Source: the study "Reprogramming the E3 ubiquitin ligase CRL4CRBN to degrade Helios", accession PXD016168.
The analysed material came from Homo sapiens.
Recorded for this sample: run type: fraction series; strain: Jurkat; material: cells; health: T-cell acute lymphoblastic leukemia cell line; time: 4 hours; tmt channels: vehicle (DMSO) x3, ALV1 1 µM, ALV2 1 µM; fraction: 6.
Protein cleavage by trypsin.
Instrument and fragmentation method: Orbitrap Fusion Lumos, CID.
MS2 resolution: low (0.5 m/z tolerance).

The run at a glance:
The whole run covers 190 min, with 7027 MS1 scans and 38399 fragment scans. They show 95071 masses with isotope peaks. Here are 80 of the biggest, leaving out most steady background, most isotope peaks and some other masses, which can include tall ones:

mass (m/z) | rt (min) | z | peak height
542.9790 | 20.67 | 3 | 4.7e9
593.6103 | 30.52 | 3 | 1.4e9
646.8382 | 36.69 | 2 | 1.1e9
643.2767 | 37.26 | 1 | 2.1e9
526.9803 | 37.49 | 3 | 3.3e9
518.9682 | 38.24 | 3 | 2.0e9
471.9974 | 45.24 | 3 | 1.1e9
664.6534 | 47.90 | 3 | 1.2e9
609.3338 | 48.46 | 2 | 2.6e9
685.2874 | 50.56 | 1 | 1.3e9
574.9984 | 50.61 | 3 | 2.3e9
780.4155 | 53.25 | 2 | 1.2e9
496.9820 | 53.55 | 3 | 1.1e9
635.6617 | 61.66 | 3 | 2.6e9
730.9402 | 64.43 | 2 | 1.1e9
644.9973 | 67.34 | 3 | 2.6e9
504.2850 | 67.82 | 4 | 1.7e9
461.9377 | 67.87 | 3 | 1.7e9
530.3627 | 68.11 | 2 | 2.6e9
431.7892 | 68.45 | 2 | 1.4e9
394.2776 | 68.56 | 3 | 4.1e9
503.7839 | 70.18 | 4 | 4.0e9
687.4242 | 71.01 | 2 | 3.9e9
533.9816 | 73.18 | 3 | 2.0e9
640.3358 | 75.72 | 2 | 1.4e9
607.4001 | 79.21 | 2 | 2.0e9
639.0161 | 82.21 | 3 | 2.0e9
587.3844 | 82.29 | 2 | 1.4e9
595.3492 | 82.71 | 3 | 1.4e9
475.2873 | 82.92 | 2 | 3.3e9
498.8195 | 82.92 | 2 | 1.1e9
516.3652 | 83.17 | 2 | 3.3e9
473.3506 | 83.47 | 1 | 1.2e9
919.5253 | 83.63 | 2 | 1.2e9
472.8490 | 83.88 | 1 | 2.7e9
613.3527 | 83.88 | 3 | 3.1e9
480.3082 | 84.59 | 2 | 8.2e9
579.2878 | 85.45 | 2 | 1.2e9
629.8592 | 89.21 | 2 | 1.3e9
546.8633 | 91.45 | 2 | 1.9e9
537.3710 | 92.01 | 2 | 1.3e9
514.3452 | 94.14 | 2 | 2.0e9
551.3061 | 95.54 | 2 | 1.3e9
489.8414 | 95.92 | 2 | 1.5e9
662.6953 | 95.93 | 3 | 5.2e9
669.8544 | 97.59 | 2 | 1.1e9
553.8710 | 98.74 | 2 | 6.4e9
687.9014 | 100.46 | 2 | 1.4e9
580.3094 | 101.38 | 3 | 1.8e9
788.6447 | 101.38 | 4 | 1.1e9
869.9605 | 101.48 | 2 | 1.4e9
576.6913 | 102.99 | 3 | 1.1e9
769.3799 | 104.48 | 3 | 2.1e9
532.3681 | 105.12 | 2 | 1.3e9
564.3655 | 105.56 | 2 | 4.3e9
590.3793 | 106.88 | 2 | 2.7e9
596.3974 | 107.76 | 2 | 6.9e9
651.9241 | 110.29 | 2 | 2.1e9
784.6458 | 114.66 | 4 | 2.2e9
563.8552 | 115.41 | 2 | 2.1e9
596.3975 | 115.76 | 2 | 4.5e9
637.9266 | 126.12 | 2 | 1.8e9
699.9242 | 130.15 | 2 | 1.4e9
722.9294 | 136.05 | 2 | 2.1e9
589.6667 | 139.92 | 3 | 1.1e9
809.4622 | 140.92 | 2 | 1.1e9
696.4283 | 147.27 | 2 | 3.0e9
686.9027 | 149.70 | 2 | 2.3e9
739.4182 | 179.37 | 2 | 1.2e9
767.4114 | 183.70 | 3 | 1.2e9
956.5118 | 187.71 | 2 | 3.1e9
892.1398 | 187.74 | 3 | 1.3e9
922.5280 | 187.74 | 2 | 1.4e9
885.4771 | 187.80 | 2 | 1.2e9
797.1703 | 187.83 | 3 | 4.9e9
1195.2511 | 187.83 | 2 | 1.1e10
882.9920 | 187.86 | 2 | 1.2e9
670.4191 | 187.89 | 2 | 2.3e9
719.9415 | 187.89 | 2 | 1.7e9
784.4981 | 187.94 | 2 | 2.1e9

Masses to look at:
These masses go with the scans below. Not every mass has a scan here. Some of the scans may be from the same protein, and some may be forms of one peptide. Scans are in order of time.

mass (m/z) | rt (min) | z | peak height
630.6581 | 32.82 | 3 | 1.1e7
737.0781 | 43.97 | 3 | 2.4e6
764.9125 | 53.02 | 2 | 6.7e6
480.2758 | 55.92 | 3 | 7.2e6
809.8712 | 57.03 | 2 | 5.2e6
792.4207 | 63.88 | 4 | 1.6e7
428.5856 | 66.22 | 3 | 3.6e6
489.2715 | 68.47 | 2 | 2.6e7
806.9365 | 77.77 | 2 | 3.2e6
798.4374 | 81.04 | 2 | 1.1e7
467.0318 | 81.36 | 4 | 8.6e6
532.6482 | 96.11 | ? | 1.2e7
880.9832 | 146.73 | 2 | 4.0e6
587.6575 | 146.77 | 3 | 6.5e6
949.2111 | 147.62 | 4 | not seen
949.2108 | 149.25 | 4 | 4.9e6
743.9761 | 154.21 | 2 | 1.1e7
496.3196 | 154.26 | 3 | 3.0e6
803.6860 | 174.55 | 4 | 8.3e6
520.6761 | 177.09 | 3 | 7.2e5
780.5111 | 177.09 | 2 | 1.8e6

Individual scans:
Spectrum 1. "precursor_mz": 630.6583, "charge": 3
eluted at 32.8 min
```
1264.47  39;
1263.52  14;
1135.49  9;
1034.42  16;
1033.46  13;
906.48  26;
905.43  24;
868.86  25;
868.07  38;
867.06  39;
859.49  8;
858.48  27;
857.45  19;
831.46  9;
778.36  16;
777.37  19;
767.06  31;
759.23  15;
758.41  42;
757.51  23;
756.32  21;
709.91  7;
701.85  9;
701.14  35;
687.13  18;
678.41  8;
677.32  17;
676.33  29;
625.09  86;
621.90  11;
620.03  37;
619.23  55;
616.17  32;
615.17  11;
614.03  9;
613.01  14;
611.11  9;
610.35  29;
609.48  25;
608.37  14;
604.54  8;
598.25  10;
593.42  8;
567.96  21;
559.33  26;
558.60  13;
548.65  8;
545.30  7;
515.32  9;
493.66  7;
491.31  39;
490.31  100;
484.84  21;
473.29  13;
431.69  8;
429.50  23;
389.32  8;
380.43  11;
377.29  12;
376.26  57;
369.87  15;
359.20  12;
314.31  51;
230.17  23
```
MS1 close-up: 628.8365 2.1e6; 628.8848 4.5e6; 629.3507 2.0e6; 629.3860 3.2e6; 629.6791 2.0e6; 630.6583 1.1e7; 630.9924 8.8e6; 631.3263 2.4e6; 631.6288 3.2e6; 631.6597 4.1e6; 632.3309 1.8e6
Plausible peptides:
#1 [TMT6plex]-EWMTQQTEHNK[TMT6plex] (prob. 0.99)
Fragment annotation: 376.26 (y1) | 490.31 (y2) | 314.31 (y3²⁺) | 756.32 (y4) | 857.45 (y5) | 429.50 (y5²⁺) | 493.66 (y6²⁺) | 359.20 (b1) | 545.30 (b2) | 676.33 (b3) | 777.37 (b4) | 389.32 (b4²⁺) | 905.43 (b5) | 1033.46 (b6) | 567.96 (b7²⁺) | 1263.52 (b8) | 701.14 (b9²⁺) | 473.29 (y2-NH3) | 610.35 (y3-NH3) | 625.09 (prec-H2O³⁺) | 377.29 (y1+i) | 491.31 (y2+i)

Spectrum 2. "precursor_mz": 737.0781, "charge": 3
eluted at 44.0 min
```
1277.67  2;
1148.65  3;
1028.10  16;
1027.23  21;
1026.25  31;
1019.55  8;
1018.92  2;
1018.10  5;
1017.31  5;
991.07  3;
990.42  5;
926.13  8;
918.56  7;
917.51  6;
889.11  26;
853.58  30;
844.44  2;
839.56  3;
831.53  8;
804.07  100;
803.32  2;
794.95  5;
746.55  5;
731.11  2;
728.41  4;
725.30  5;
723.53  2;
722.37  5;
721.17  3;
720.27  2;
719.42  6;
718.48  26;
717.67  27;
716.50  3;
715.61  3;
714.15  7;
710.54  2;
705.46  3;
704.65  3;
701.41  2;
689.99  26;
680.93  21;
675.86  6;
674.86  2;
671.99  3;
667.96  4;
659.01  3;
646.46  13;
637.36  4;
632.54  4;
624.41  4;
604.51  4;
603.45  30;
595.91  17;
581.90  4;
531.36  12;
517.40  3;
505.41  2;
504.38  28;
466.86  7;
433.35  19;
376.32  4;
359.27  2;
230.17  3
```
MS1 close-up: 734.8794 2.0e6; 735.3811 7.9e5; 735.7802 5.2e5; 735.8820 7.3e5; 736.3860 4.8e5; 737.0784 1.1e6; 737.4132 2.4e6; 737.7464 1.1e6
Plausible peptides:
#1 [TMT6plex]-ESK[TMT6plex]EEETSIDVAGK[TMT6plex] (prob. 0.99)
Fragment annotation: 376.32 (y1) | 433.35 (y2) | 504.38 (y3) | 603.45 (y4) | 718.48 (y5) | 831.53 (y6) | 918.56 (y7) | 1019.55 (y8) | 1148.65 (y9) | 1277.67 (y10) | 926.13 (y13²⁺) | 466.86 (b4²⁺) | 531.36 (b5²⁺) | 595.91 (b6²⁺) | 646.46 (b7²⁺) | 689.99 (b8²⁺) | 746.55 (b9²⁺) | 804.07 (b10²⁺) | 853.58 (b11²⁺) | 889.11 (b12²⁺) | 680.93 (b8-H2O²⁺) | 794.95 (b10-H2O²⁺) | 505.41 (y3+i) | 604.51 (y4+i) | 719.42 (y5+i)

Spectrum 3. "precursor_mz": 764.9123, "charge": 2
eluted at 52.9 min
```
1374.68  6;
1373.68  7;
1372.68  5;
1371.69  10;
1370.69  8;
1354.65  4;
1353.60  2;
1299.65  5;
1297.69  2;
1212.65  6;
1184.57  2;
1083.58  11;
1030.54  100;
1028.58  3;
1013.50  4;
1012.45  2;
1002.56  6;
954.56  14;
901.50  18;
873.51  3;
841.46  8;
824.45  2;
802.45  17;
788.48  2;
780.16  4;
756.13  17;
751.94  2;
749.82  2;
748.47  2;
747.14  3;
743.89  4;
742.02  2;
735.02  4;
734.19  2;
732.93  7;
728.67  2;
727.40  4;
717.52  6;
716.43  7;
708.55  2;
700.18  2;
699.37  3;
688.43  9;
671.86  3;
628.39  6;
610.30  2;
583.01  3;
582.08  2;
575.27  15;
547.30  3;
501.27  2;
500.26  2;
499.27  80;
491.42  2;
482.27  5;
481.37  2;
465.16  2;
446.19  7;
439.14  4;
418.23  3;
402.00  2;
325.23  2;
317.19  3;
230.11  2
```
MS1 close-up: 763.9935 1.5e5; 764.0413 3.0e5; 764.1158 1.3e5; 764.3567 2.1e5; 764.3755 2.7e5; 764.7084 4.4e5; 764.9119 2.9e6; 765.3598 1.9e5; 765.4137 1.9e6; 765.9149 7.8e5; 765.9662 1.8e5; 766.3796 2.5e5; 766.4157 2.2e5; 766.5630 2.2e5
Plausible peptides:
#1 [TMT6plex]-SEELNVEPGLGR (prob. 0.99)
Fragment annotation: 499.27 (y5) | 628.39 (y6) | 727.40 (y7) | 841.46 (y8) | 954.56 (y9) | 1083.58 (y10) | 1212.65 (y11) | 317.19 (b1) | 446.19 (b2) | 575.27 (b3) | 688.43 (b4) | 802.45 (b5) | 901.50 (b6) | 1030.54 (b7) | 1184.57 (b9) | 1297.69 (b10) | 1354.65 (b11) | 481.37 (y5-H2O) | 482.27 (y5-NH3) | 610.30 (y6-H2O) | 1012.45 (b7-H2O) | 1013.50 (b7-NH3) | 418.23 (a2) | 547.30 (a3) | 873.51 (a6) | 1002.56 (a7) | 756.13 (prec-H2O²⁺) | 500.26 (y5+i)

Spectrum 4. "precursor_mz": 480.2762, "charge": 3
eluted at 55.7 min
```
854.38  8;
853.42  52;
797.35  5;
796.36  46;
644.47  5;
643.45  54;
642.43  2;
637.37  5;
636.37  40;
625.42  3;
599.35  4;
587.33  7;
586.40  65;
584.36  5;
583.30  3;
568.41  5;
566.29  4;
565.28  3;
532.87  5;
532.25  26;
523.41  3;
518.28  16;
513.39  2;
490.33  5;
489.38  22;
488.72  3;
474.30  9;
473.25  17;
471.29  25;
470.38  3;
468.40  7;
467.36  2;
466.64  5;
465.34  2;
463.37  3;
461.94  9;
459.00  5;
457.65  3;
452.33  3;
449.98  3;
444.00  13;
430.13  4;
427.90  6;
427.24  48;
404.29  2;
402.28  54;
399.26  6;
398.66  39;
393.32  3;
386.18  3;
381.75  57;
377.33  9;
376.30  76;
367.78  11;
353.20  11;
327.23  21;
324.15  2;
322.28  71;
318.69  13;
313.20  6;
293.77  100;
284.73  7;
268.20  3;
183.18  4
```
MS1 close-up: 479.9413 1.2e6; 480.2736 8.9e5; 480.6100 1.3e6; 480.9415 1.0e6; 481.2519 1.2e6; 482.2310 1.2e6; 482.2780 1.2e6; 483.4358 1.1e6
Plausible peptides:
#1 [TMT6plex]-SGVYC[Carbamidomethyl]GPLK[TMT6plex] (prob. 0.99)
Fragment annotation: 376.30 (y1) | 489.38 (y2) | 586.40 (y3) | 293.77 (y3²⁺) | 643.45 (y4) | 322.28 (y4²⁺) | 402.28 (y5²⁺) | 473.25 (b3) | 636.37 (b4) | 318.69 (b4²⁺) | 796.36 (b5) | 398.66 (b5²⁺) | 853.42 (b6) | 427.24 (b6²⁺) | 532.25 (b8²⁺) | 471.29 (y2-H2O) | 568.41 (y3-H2O) | 377.33 (y1+i) | 490.33 (y2+i) | 587.33 (y3+i) | 637.37 (b4+i) | 644.47 (y4+i) | 797.35 (b5+i) | 854.38 (b6+i)

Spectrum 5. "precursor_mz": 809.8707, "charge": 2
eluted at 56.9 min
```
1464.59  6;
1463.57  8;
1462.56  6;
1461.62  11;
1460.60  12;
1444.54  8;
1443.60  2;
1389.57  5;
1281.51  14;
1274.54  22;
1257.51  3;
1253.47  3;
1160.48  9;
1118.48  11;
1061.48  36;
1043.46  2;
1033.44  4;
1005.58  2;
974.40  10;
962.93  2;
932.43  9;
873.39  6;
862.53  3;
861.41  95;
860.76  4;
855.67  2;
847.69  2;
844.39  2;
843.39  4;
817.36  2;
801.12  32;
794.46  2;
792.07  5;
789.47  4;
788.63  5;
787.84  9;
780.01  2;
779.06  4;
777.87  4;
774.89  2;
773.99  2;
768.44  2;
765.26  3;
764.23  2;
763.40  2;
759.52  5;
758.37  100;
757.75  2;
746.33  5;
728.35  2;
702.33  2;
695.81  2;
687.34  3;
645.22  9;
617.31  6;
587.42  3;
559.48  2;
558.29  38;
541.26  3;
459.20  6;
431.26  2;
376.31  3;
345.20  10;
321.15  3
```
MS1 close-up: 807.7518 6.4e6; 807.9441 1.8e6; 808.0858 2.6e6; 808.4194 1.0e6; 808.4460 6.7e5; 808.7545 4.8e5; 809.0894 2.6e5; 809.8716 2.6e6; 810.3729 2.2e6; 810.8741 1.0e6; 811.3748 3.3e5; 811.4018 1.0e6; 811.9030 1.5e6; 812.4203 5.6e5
Plausible peptides:
#1 [TMT6plex]-DNWTDAEGYYR (prob. 0.99)
Fragment annotation: 558.29 (y4) | 687.34 (y5) | 758.37 (y6) | 873.39 (y7) | 974.40 (y8) | 1160.48 (y9) | 1274.54 (y10) | 345.20 (b1) | 459.20 (b2) | 645.22 (b3) | 746.33 (b4) | 861.41 (b5) | 932.43 (b6) | 1061.48 (b7) | 1118.48 (b8) | 1281.51 (b9) | 1444.54 (b10) | 321.15 (y2-NH3) | 541.26 (y4-NH3) | 1257.51 (y10-NH3) | 728.35 (b4-H2O) | 843.39 (b5-H2O) | 1043.46 (b7-H2O) | 431.26 (a2) | 617.31 (a3) | 1033.44 (a7) | 1253.47 (a9) | 801.12 (prec-H2O²⁺) | 559.48 (y4+i) | 759.52 (y6+i) | 862.53 (b5+i)

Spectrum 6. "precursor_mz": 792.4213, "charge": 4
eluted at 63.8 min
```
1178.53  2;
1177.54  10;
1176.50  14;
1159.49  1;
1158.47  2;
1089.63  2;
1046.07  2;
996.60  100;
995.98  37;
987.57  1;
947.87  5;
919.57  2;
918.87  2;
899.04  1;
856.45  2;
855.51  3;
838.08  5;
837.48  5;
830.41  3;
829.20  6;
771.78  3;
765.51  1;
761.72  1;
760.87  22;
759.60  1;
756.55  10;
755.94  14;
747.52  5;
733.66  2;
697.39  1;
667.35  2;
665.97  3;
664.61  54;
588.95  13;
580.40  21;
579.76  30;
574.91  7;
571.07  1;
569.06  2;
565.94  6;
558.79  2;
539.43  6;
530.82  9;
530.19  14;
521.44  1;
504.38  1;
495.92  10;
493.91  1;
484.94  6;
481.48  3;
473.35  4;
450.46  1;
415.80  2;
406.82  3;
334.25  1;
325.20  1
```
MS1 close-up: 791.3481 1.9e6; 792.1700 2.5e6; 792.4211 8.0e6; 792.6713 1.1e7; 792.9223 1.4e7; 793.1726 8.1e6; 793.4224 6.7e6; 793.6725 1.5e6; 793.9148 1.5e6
Plausible peptides:
#1 [TMT6plex]-VNHSYC[Carbamidomethyl]SVPGYYPSNK[TMT6plex]PGVEPK[TMT6plex] (prob. 0.99)
Fragment annotation: 473.35 (y2) | 855.51 (y6) | 755.94 (y10²⁺) | 947.87 (y13²⁺) | 995.98 (y14²⁺) | 664.61 (y14³⁺) | 580.40 (b3) | 495.92 (b6²⁺) | 539.43 (b7²⁺) | 1176.50 (b8) | 588.95 (b8²⁺) | 665.97 (b10²⁺) | 747.52 (b11²⁺) | 856.45 (y6+i) | 1177.54 (b8+i)

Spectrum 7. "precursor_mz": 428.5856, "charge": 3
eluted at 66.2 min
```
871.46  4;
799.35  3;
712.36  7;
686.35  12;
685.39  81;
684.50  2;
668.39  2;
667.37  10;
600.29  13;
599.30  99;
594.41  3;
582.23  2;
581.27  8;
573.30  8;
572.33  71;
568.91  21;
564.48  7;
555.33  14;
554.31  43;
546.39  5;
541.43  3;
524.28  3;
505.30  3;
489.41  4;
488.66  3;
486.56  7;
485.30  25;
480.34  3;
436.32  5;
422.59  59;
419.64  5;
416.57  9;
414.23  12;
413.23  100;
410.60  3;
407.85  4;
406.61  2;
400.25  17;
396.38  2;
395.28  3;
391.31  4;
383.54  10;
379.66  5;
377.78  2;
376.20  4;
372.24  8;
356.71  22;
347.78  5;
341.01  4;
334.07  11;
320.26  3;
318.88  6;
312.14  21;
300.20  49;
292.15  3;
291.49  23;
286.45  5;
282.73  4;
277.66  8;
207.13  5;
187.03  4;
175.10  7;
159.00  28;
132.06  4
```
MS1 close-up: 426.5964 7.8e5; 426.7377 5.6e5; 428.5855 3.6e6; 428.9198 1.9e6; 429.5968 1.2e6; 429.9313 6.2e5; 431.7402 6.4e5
Plausible peptides:
#1 [TMT6plex]-AALSLWTHR (prob. 0.99)
Fragment annotation: 175.10 (y1) | 312.14 (y2) | 413.23 (y3) | 207.13 (y3²⁺) | 599.30 (y4) | 300.20 (y4²⁺) | 712.36 (y5) | 356.71 (y5²⁺) | 799.35 (y6) | 400.25 (y6²⁺) | 372.24 (b2) | 485.30 (b3) | 572.33 (b4) | 685.39 (b5) | 871.46 (b6) | 436.32 (b6²⁺) | 395.28 (y3-H2O) | 581.27 (y4-H2O) | 554.31 (b4-H2O) | 667.37 (b5-H2O) | 422.59 (prec-H2O³⁺) | 159.00 (imm(W)) | 414.23 (y3+i) | 573.30 (b4+i) | 600.29 (y4+i) | 668.39 (b5-H2O+i) | 686.35 (b5+i)

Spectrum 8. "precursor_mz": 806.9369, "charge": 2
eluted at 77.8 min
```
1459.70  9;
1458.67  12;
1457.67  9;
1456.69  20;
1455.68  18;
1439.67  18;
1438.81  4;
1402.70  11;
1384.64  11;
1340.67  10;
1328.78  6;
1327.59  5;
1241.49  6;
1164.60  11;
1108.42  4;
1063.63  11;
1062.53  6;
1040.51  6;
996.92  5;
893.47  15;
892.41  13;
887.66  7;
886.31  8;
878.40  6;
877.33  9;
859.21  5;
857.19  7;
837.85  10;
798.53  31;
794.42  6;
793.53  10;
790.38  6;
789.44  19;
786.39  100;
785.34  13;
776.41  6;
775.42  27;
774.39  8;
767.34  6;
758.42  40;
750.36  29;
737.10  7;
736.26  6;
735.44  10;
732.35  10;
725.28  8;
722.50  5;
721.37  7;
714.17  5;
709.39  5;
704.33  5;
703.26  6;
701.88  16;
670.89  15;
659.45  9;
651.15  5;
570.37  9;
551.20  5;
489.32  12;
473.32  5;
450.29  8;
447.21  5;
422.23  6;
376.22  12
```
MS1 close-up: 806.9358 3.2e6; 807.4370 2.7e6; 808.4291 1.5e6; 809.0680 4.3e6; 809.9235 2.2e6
Plausible peptides:
#1 [TMT6plex]-GYTGQGVFSNVVR (prob. 0.99)
Fragment annotation: 721.37 (y6) | 877.33 (y8) | 1062.53 (y10) | 450.29 (b2) | 551.20 (b3) | 793.53 (b6) | 892.41 (b7) | 1438.81 (b12) | 703.26 (y6-H2O) | 775.42 (b6-H2O) | 1108.42 (b9-H2O) | 422.23 (a2) | 794.42 (b6+i) | 878.40 (y8+i)

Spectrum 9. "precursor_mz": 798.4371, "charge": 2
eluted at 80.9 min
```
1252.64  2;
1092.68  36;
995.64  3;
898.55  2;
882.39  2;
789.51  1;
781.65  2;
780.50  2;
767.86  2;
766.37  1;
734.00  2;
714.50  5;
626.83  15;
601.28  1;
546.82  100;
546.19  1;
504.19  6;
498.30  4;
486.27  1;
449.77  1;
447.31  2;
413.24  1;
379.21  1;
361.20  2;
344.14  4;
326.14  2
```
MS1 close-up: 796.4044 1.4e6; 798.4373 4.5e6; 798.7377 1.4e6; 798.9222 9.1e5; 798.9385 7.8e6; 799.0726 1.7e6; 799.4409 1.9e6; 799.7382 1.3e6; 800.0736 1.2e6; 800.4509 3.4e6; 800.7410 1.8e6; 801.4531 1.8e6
Plausible peptides:
#1 [Acetyl]-STLC[Carbamidomethyl]PPPSPAVAK[TMT6plex] (prob. 0.99)
Fragment annotation: 447.31 (y2) | 714.50 (y5) | 995.64 (y8) | 498.30 (y8²⁺) | 1092.68 (y9) | 546.82 (y9²⁺) | 626.83 (y10²⁺) | 344.14 (b3) | 504.19 (b4) | 601.28 (b5) | 882.39 (b8) | 326.14 (b3-H2O)

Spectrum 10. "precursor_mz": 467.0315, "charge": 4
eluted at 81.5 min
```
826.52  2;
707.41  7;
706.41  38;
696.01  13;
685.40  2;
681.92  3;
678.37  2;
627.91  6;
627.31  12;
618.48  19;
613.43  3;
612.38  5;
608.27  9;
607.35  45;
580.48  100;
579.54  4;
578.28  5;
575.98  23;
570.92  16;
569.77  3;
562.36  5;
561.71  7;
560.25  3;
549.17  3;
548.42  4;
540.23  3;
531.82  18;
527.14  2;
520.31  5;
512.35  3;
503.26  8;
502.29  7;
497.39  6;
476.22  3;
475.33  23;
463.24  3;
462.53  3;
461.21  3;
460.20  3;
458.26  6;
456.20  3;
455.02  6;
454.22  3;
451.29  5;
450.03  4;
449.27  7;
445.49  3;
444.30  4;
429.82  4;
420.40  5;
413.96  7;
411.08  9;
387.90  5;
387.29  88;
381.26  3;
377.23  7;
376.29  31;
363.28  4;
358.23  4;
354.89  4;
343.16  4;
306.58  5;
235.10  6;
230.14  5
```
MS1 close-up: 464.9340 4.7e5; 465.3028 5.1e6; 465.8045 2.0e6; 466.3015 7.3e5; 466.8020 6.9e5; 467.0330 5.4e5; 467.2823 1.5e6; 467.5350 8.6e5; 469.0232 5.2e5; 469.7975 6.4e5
Plausible peptides:
#1 [TMT6plex]-ETFVPHVTLHVK[TMT6plex] (prob. 0.99)
Fragment annotation: 376.29 (y1) | 475.33 (y2) | 612.38 (y3) | 826.52 (y5) | 531.82 (y7²⁺) | 580.48 (y8²⁺) | 387.29 (y8³⁺) | 503.26 (y11³⁺) | 460.20 (b2) | 607.35 (b3) | 706.41 (b4) | 570.92 (b8²⁺) | 627.31 (b9²⁺) | 696.01 (b10²⁺) | 618.48 (b9-H2O²⁺) | 377.23 (y1+i) | 476.22 (y2+i) | 608.27 (b3+i) | 707.41 (b4+i)

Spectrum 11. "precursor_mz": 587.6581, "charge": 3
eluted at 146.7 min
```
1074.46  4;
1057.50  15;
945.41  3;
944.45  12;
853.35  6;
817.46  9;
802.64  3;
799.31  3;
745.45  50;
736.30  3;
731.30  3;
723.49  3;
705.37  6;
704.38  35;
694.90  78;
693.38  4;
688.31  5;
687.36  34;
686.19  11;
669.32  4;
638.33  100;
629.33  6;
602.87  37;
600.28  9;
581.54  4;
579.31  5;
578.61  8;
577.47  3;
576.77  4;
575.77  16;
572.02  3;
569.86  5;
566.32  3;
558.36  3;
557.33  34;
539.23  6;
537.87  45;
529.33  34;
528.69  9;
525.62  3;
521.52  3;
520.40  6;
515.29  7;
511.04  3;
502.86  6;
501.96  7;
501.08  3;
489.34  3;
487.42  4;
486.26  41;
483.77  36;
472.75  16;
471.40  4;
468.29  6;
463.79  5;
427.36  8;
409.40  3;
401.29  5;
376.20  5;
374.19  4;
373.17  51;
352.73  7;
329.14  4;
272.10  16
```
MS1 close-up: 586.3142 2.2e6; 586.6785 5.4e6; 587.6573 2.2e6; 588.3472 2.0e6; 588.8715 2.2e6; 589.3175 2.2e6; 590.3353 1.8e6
Plausible peptides:
#1 [TMT6plex]-LQESPC[Carbamidomethyl]IFALTPR (prob. 0.99)
Fragment annotation: 272.10 (y2) | 373.17 (y3) | 486.26 (y4) | 557.33 (y5) | 704.38 (y6) | 352.73 (y6²⁺) | 817.46 (y7) | 409.40 (y7²⁺) | 489.34 (y8²⁺) | 1074.46 (y9) | 537.87 (y9²⁺) | 471.40 (b2) | 600.28 (b3) | 687.36 (b4) | 944.45 (b6) | 472.75 (b6²⁺) | 1057.50 (b7) | 529.33 (b7²⁺) | 602.87 (b8²⁺) | 638.33 (b9²⁺) | 694.90 (b10²⁺) | 745.45 (b11²⁺) | 468.29 (y4-H2O) | 669.32 (b4-H2O) | 374.19 (y3+i) | 487.42 (y4+i) | 558.36 (y5+i) | 688.31 (b4+i) | 705.37 (y6+i) | 945.41 (b6+i)

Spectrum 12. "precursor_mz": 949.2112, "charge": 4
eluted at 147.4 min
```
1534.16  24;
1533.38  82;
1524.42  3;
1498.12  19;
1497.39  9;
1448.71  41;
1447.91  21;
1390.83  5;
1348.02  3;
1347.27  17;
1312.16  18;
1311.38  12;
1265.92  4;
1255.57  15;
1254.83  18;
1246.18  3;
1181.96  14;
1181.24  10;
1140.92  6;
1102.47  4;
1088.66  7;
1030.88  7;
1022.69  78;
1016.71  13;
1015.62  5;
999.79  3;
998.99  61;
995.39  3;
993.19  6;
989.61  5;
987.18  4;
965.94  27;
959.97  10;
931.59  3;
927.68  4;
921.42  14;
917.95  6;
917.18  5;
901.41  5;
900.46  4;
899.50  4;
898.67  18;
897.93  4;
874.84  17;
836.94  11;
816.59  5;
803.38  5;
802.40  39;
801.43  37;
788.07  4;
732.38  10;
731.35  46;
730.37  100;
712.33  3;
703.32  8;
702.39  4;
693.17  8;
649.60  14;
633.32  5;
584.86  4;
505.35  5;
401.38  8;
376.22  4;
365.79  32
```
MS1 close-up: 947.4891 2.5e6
Plausible peptides:
#1 [TMT6plex]-HPLFTQSQESSC[Carbamidomethyl]DQNADWFIASDVAPQEK[TMT6plex] (prob. 0.99)
Fragment annotation: 376.22 (y1) | 505.35 (y2) | 633.32 (y3) | 730.37 (y4) | 365.79 (y4²⁺) | 801.43 (y5) | 401.38 (y5²⁺) | 900.46 (y6) | 1015.62 (y7) | 1102.47 (y8) | 584.86 (b8²⁺) | 649.60 (b9²⁺) | 693.17 (b10²⁺) | 816.59 (b12²⁺) | 1181.24 (b18²⁺) | 1254.83 (b19²⁺) | 1311.38 (b20²⁺) | 1447.91 (b23²⁺) | 1497.39 (b24²⁺) | 712.33 (y4-H2O) | 731.35 (y4+i)

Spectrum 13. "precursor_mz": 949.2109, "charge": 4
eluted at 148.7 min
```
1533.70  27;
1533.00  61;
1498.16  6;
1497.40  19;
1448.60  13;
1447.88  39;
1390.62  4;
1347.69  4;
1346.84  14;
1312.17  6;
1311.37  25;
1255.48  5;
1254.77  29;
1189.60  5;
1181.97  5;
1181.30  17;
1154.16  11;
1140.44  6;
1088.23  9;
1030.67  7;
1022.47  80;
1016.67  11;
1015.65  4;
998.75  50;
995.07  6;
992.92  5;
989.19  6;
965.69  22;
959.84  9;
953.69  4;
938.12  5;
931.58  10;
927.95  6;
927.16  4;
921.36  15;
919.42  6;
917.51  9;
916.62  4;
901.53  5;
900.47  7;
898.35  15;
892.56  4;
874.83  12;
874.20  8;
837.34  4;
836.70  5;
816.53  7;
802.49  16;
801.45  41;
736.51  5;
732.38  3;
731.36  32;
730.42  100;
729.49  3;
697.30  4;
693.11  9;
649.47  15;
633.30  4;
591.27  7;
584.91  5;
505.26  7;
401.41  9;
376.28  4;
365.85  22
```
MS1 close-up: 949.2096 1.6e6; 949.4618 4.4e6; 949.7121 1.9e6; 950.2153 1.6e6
The same precursor as scan 12. The peaks in common include that scan's y1, y2, y3, y4, y4²⁺, y5, y5²⁺ and y6.
Plausible peptides:
#1 [TMT6plex]-HPLFTQSQESSC[Carbamidomethyl]DQNADWFIASDVAPQEK[TMT6plex] (prob. 0.99)
Fragment annotation: 376.28 (y1) | 505.26 (y2) | 633.30 (y3) | 730.42 (y4) | 365.85 (y4²⁺) | 801.45 (y5) | 401.41 (y5²⁺) | 900.47 (y6) | 953.69 (b6) | 584.91 (b8²⁺) | 649.47 (b9²⁺) | 693.11 (b10²⁺) | 736.51 (b11²⁺) | 816.53 (b12²⁺) | 874.20 (b13²⁺) | 938.12 (b14²⁺) | 995.07 (b15²⁺) | 1030.67 (b16²⁺) | 1088.23 (b17²⁺) | 1181.30 (b18²⁺) | 1254.77 (b19²⁺) | 1311.37 (b20²⁺) | 1346.84 (b21²⁺) | 1447.88 (b23²⁺) | 1497.40 (b24²⁺) | 1533.00 (b25²⁺) | 731.36 (y4+i) | 802.49 (y5+i) | 901.53 (y6+i)

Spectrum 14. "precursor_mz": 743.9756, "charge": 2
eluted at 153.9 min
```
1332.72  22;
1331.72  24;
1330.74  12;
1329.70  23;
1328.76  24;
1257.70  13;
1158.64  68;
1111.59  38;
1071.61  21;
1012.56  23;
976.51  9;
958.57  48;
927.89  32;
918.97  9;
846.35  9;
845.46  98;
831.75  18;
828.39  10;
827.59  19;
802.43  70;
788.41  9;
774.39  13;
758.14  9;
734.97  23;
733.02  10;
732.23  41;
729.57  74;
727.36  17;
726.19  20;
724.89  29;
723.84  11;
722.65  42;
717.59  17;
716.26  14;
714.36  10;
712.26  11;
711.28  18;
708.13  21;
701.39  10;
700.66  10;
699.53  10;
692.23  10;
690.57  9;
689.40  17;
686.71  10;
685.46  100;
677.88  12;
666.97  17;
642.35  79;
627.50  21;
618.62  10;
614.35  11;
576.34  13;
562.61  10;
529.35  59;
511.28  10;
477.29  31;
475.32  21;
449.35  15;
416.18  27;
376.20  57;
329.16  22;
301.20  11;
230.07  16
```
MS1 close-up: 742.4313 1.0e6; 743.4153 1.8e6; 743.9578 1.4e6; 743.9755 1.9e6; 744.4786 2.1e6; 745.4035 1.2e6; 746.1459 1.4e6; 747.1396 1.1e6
Plausible peptides:
#1 [TMT6plex]-VSLIC[Carbamidomethyl]PLVK[TMT6plex] (prob. 0.99)
Fragment annotation: 376.20 (y1) | 475.32 (y2) | 685.46 (y4) | 845.46 (y5) | 958.57 (y6) | 1071.61 (y7) | 1158.64 (y8) | 329.16 (b1) | 416.18 (b2) | 529.35 (b3) | 642.35 (b4) | 802.43 (b5) | 1012.56 (b7) | 1111.59 (b8) | 511.28 (b3-H2O) | 301.20 (a1) | 614.35 (a4) | 774.39 (a5) | 734.97 (prec-H2O²⁺) | 846.35 (y5+i)

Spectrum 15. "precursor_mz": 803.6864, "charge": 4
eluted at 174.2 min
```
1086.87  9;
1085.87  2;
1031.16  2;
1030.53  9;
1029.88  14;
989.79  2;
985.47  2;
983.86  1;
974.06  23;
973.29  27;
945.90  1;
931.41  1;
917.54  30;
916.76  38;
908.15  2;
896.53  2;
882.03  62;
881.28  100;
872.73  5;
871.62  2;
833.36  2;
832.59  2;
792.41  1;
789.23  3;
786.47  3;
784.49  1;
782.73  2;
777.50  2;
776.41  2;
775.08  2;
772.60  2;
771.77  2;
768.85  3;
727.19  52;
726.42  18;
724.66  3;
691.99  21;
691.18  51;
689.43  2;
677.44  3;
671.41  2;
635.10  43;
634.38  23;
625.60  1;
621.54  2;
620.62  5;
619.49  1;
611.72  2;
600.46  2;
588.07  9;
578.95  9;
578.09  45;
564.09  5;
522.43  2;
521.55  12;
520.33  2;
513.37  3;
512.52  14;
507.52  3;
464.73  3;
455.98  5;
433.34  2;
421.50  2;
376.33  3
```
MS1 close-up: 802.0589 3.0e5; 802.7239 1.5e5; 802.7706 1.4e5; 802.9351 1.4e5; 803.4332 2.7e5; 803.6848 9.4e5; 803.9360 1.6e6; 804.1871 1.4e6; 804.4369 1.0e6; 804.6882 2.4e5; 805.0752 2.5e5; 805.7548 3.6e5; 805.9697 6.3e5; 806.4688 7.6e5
Plausible peptides:
#1 [TMT6plex]-IGC[Carbamidomethyl]HGSSLLILAPSEAEYVNSLASHK[TMT6plex] (prob. 0.99)
Fragment annotation: 376.33 (y1) | 871.62 (y6) | 881.28 (y14²⁺) | 588.07 (y14³⁺) | 916.76 (y15²⁺) | 973.29 (y16²⁺) | 1029.88 (y17²⁺) | 464.73 (b7²⁺) | 521.55 (b8²⁺) | 578.09 (b9²⁺) | 634.38 (b10²⁺) | 691.18 (b11²⁺) | 726.42 (b12²⁺ or a5)

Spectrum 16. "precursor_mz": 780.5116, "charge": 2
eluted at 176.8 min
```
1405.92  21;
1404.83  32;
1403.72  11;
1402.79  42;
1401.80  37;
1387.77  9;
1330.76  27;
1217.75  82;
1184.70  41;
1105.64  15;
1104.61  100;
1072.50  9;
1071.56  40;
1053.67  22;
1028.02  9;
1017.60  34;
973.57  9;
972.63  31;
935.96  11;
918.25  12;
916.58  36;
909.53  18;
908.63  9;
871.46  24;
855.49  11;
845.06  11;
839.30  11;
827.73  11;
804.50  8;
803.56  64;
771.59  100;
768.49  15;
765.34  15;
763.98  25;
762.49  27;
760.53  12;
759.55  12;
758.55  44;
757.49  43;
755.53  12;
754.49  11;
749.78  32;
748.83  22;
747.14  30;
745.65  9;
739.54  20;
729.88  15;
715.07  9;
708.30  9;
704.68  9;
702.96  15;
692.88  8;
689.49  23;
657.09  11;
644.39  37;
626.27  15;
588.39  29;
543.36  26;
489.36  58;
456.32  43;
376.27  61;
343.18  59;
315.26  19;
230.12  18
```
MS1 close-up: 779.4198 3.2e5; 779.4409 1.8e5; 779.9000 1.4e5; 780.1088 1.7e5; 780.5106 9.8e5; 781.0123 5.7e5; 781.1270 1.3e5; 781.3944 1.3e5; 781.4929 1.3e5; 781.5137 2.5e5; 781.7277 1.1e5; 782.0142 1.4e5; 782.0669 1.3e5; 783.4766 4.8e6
Plausible peptides:
#1 [TMT6plex]-LISTINTVLK[TMT6plex] (prob. 0.99)
Fragment annotation: 376.27 (y1) | 489.36 (y2) | 588.39 (y3) | 689.49 (y4) | 803.56 (y5) | 916.58 (y6) | 1017.60 (y7) | 1104.61 (y8) | 1217.75 (y9) | 343.18 (b1) | 456.32 (b2) | 543.36 (b3) | 644.39 (b4) | 757.49 (b5) | 871.46 (b6) | 972.63 (b7) | 1071.56 (b8) | 1184.70 (b9) | 739.54 (b5-H2O) | 1053.67 (b8-H2O) | 315.26 (a1) | 771.59 (prec-H2O²⁺) | 804.50 (y5+i) | 973.57 (b7+i) | 1072.50 (b8+i) | 1105.64 (y8+i)

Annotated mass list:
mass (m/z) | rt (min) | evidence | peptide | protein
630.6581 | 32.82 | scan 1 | [TMT6plex]-EWMTQQTEHNK[TMT6plex] | SUPV3L1
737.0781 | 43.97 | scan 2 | [TMT6plex]-ESK[TMT6plex]EEETSIDVAGK[TMT6plex] | SLC16A1
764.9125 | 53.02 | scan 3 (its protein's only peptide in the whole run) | [TMT6plex]-SEELNVEPGLGR | ELK1 (rests on one peptide)
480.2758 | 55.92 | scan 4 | [TMT6plex]-SGVYC[Carbamidomethyl]GPLK[TMT6plex] | SUPV3L1
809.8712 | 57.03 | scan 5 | [TMT6plex]-DNWTDAEGYYR | PRP4K
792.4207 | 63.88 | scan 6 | [TMT6plex]-VNHSYC[Carbamidomethyl]SVPGYYPSNK[TMT6plex]PGVEPK[TMT6plex] | PIAS4
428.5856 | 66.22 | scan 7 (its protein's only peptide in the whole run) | [TMT6plex]-AALSLWTHR | FANCA (rests on one peptide)
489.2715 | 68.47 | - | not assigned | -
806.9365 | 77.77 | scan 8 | [TMT6plex]-GYTGQGVFSNVVR | PRP4K
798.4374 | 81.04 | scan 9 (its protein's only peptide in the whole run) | [Acetyl]-STLC[Carbamidomethyl]PPPSPAVAK[TMT6plex] | C9orf72 (rests on one peptide)
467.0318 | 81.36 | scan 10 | [TMT6plex]-ETFVPHVTLHVK[TMT6plex] | ZNF292
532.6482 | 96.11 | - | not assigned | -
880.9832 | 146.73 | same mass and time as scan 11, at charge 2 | [TMT6plex]-LQESPC[Carbamidomethyl]IFALTPR | PIAS4
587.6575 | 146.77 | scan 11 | [TMT6plex]-LQESPC[Carbamidomethyl]IFALTPR | PIAS4
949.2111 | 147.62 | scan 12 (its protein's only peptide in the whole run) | [TMT6plex]-HPLFTQSQESSC[Carbamidomethyl]DQNADWFIASDVAPQEK[TMT6plex] | CEP97 (rests on one peptide)
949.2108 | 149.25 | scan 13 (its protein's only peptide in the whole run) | [TMT6plex]-HPLFTQSQESSC[Carbamidomethyl]DQNADWFIASDVAPQEK[TMT6plex] | CEP97 (rests on one peptide)
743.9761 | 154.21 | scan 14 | [TMT6plex]-VSLIC[Carbamidomethyl]PLVK[TMT6plex] | PIAS4
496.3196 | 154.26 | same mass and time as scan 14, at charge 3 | [TMT6plex]-VSLIC[Carbamidomethyl]PLVK[TMT6plex] | PIAS4
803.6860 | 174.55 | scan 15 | [TMT6plex]-IGC[Carbamidomethyl]HGSSLLILAPSEAEYVNSLASHK[TMT6plex] | DDX31
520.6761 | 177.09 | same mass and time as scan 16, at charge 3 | [TMT6plex]-LISTINTVLK[TMT6plex] | DDX31
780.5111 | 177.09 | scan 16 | [TMT6plex]-LISTINTVLK[TMT6plex] | DDX31

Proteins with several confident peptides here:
- Scans 1 and 4: 2 peptides of ATP-dependent RNA helicase SUPV3L1, mitochondrial (SUPV3L1, Q8IYB8). These scans cover residues 226-234 and 754-764 of its 786 residues.
- Scans 5 and 8: 2 peptides of Serine/threonine-protein kinase PRP4 homolog (PRP4K, Q13523). These scans cover residues 666-676 and 691-703 of its 1007 residues.
- Scans 6, 11 and 14: 3 peptides of E3 SUMO-protein ligase PIAS4 (PIAS4, Q8N2W9). These scans cover residues 159-171, 216-237 and 322-330 of its 510 residues.
- Scans 15 and 16: 2 peptides of ATP-dependent DNA helicase DDX31 (DDX31, Q9H8H2). These scans cover residues 241-250 and 622-647 of its 851 residues.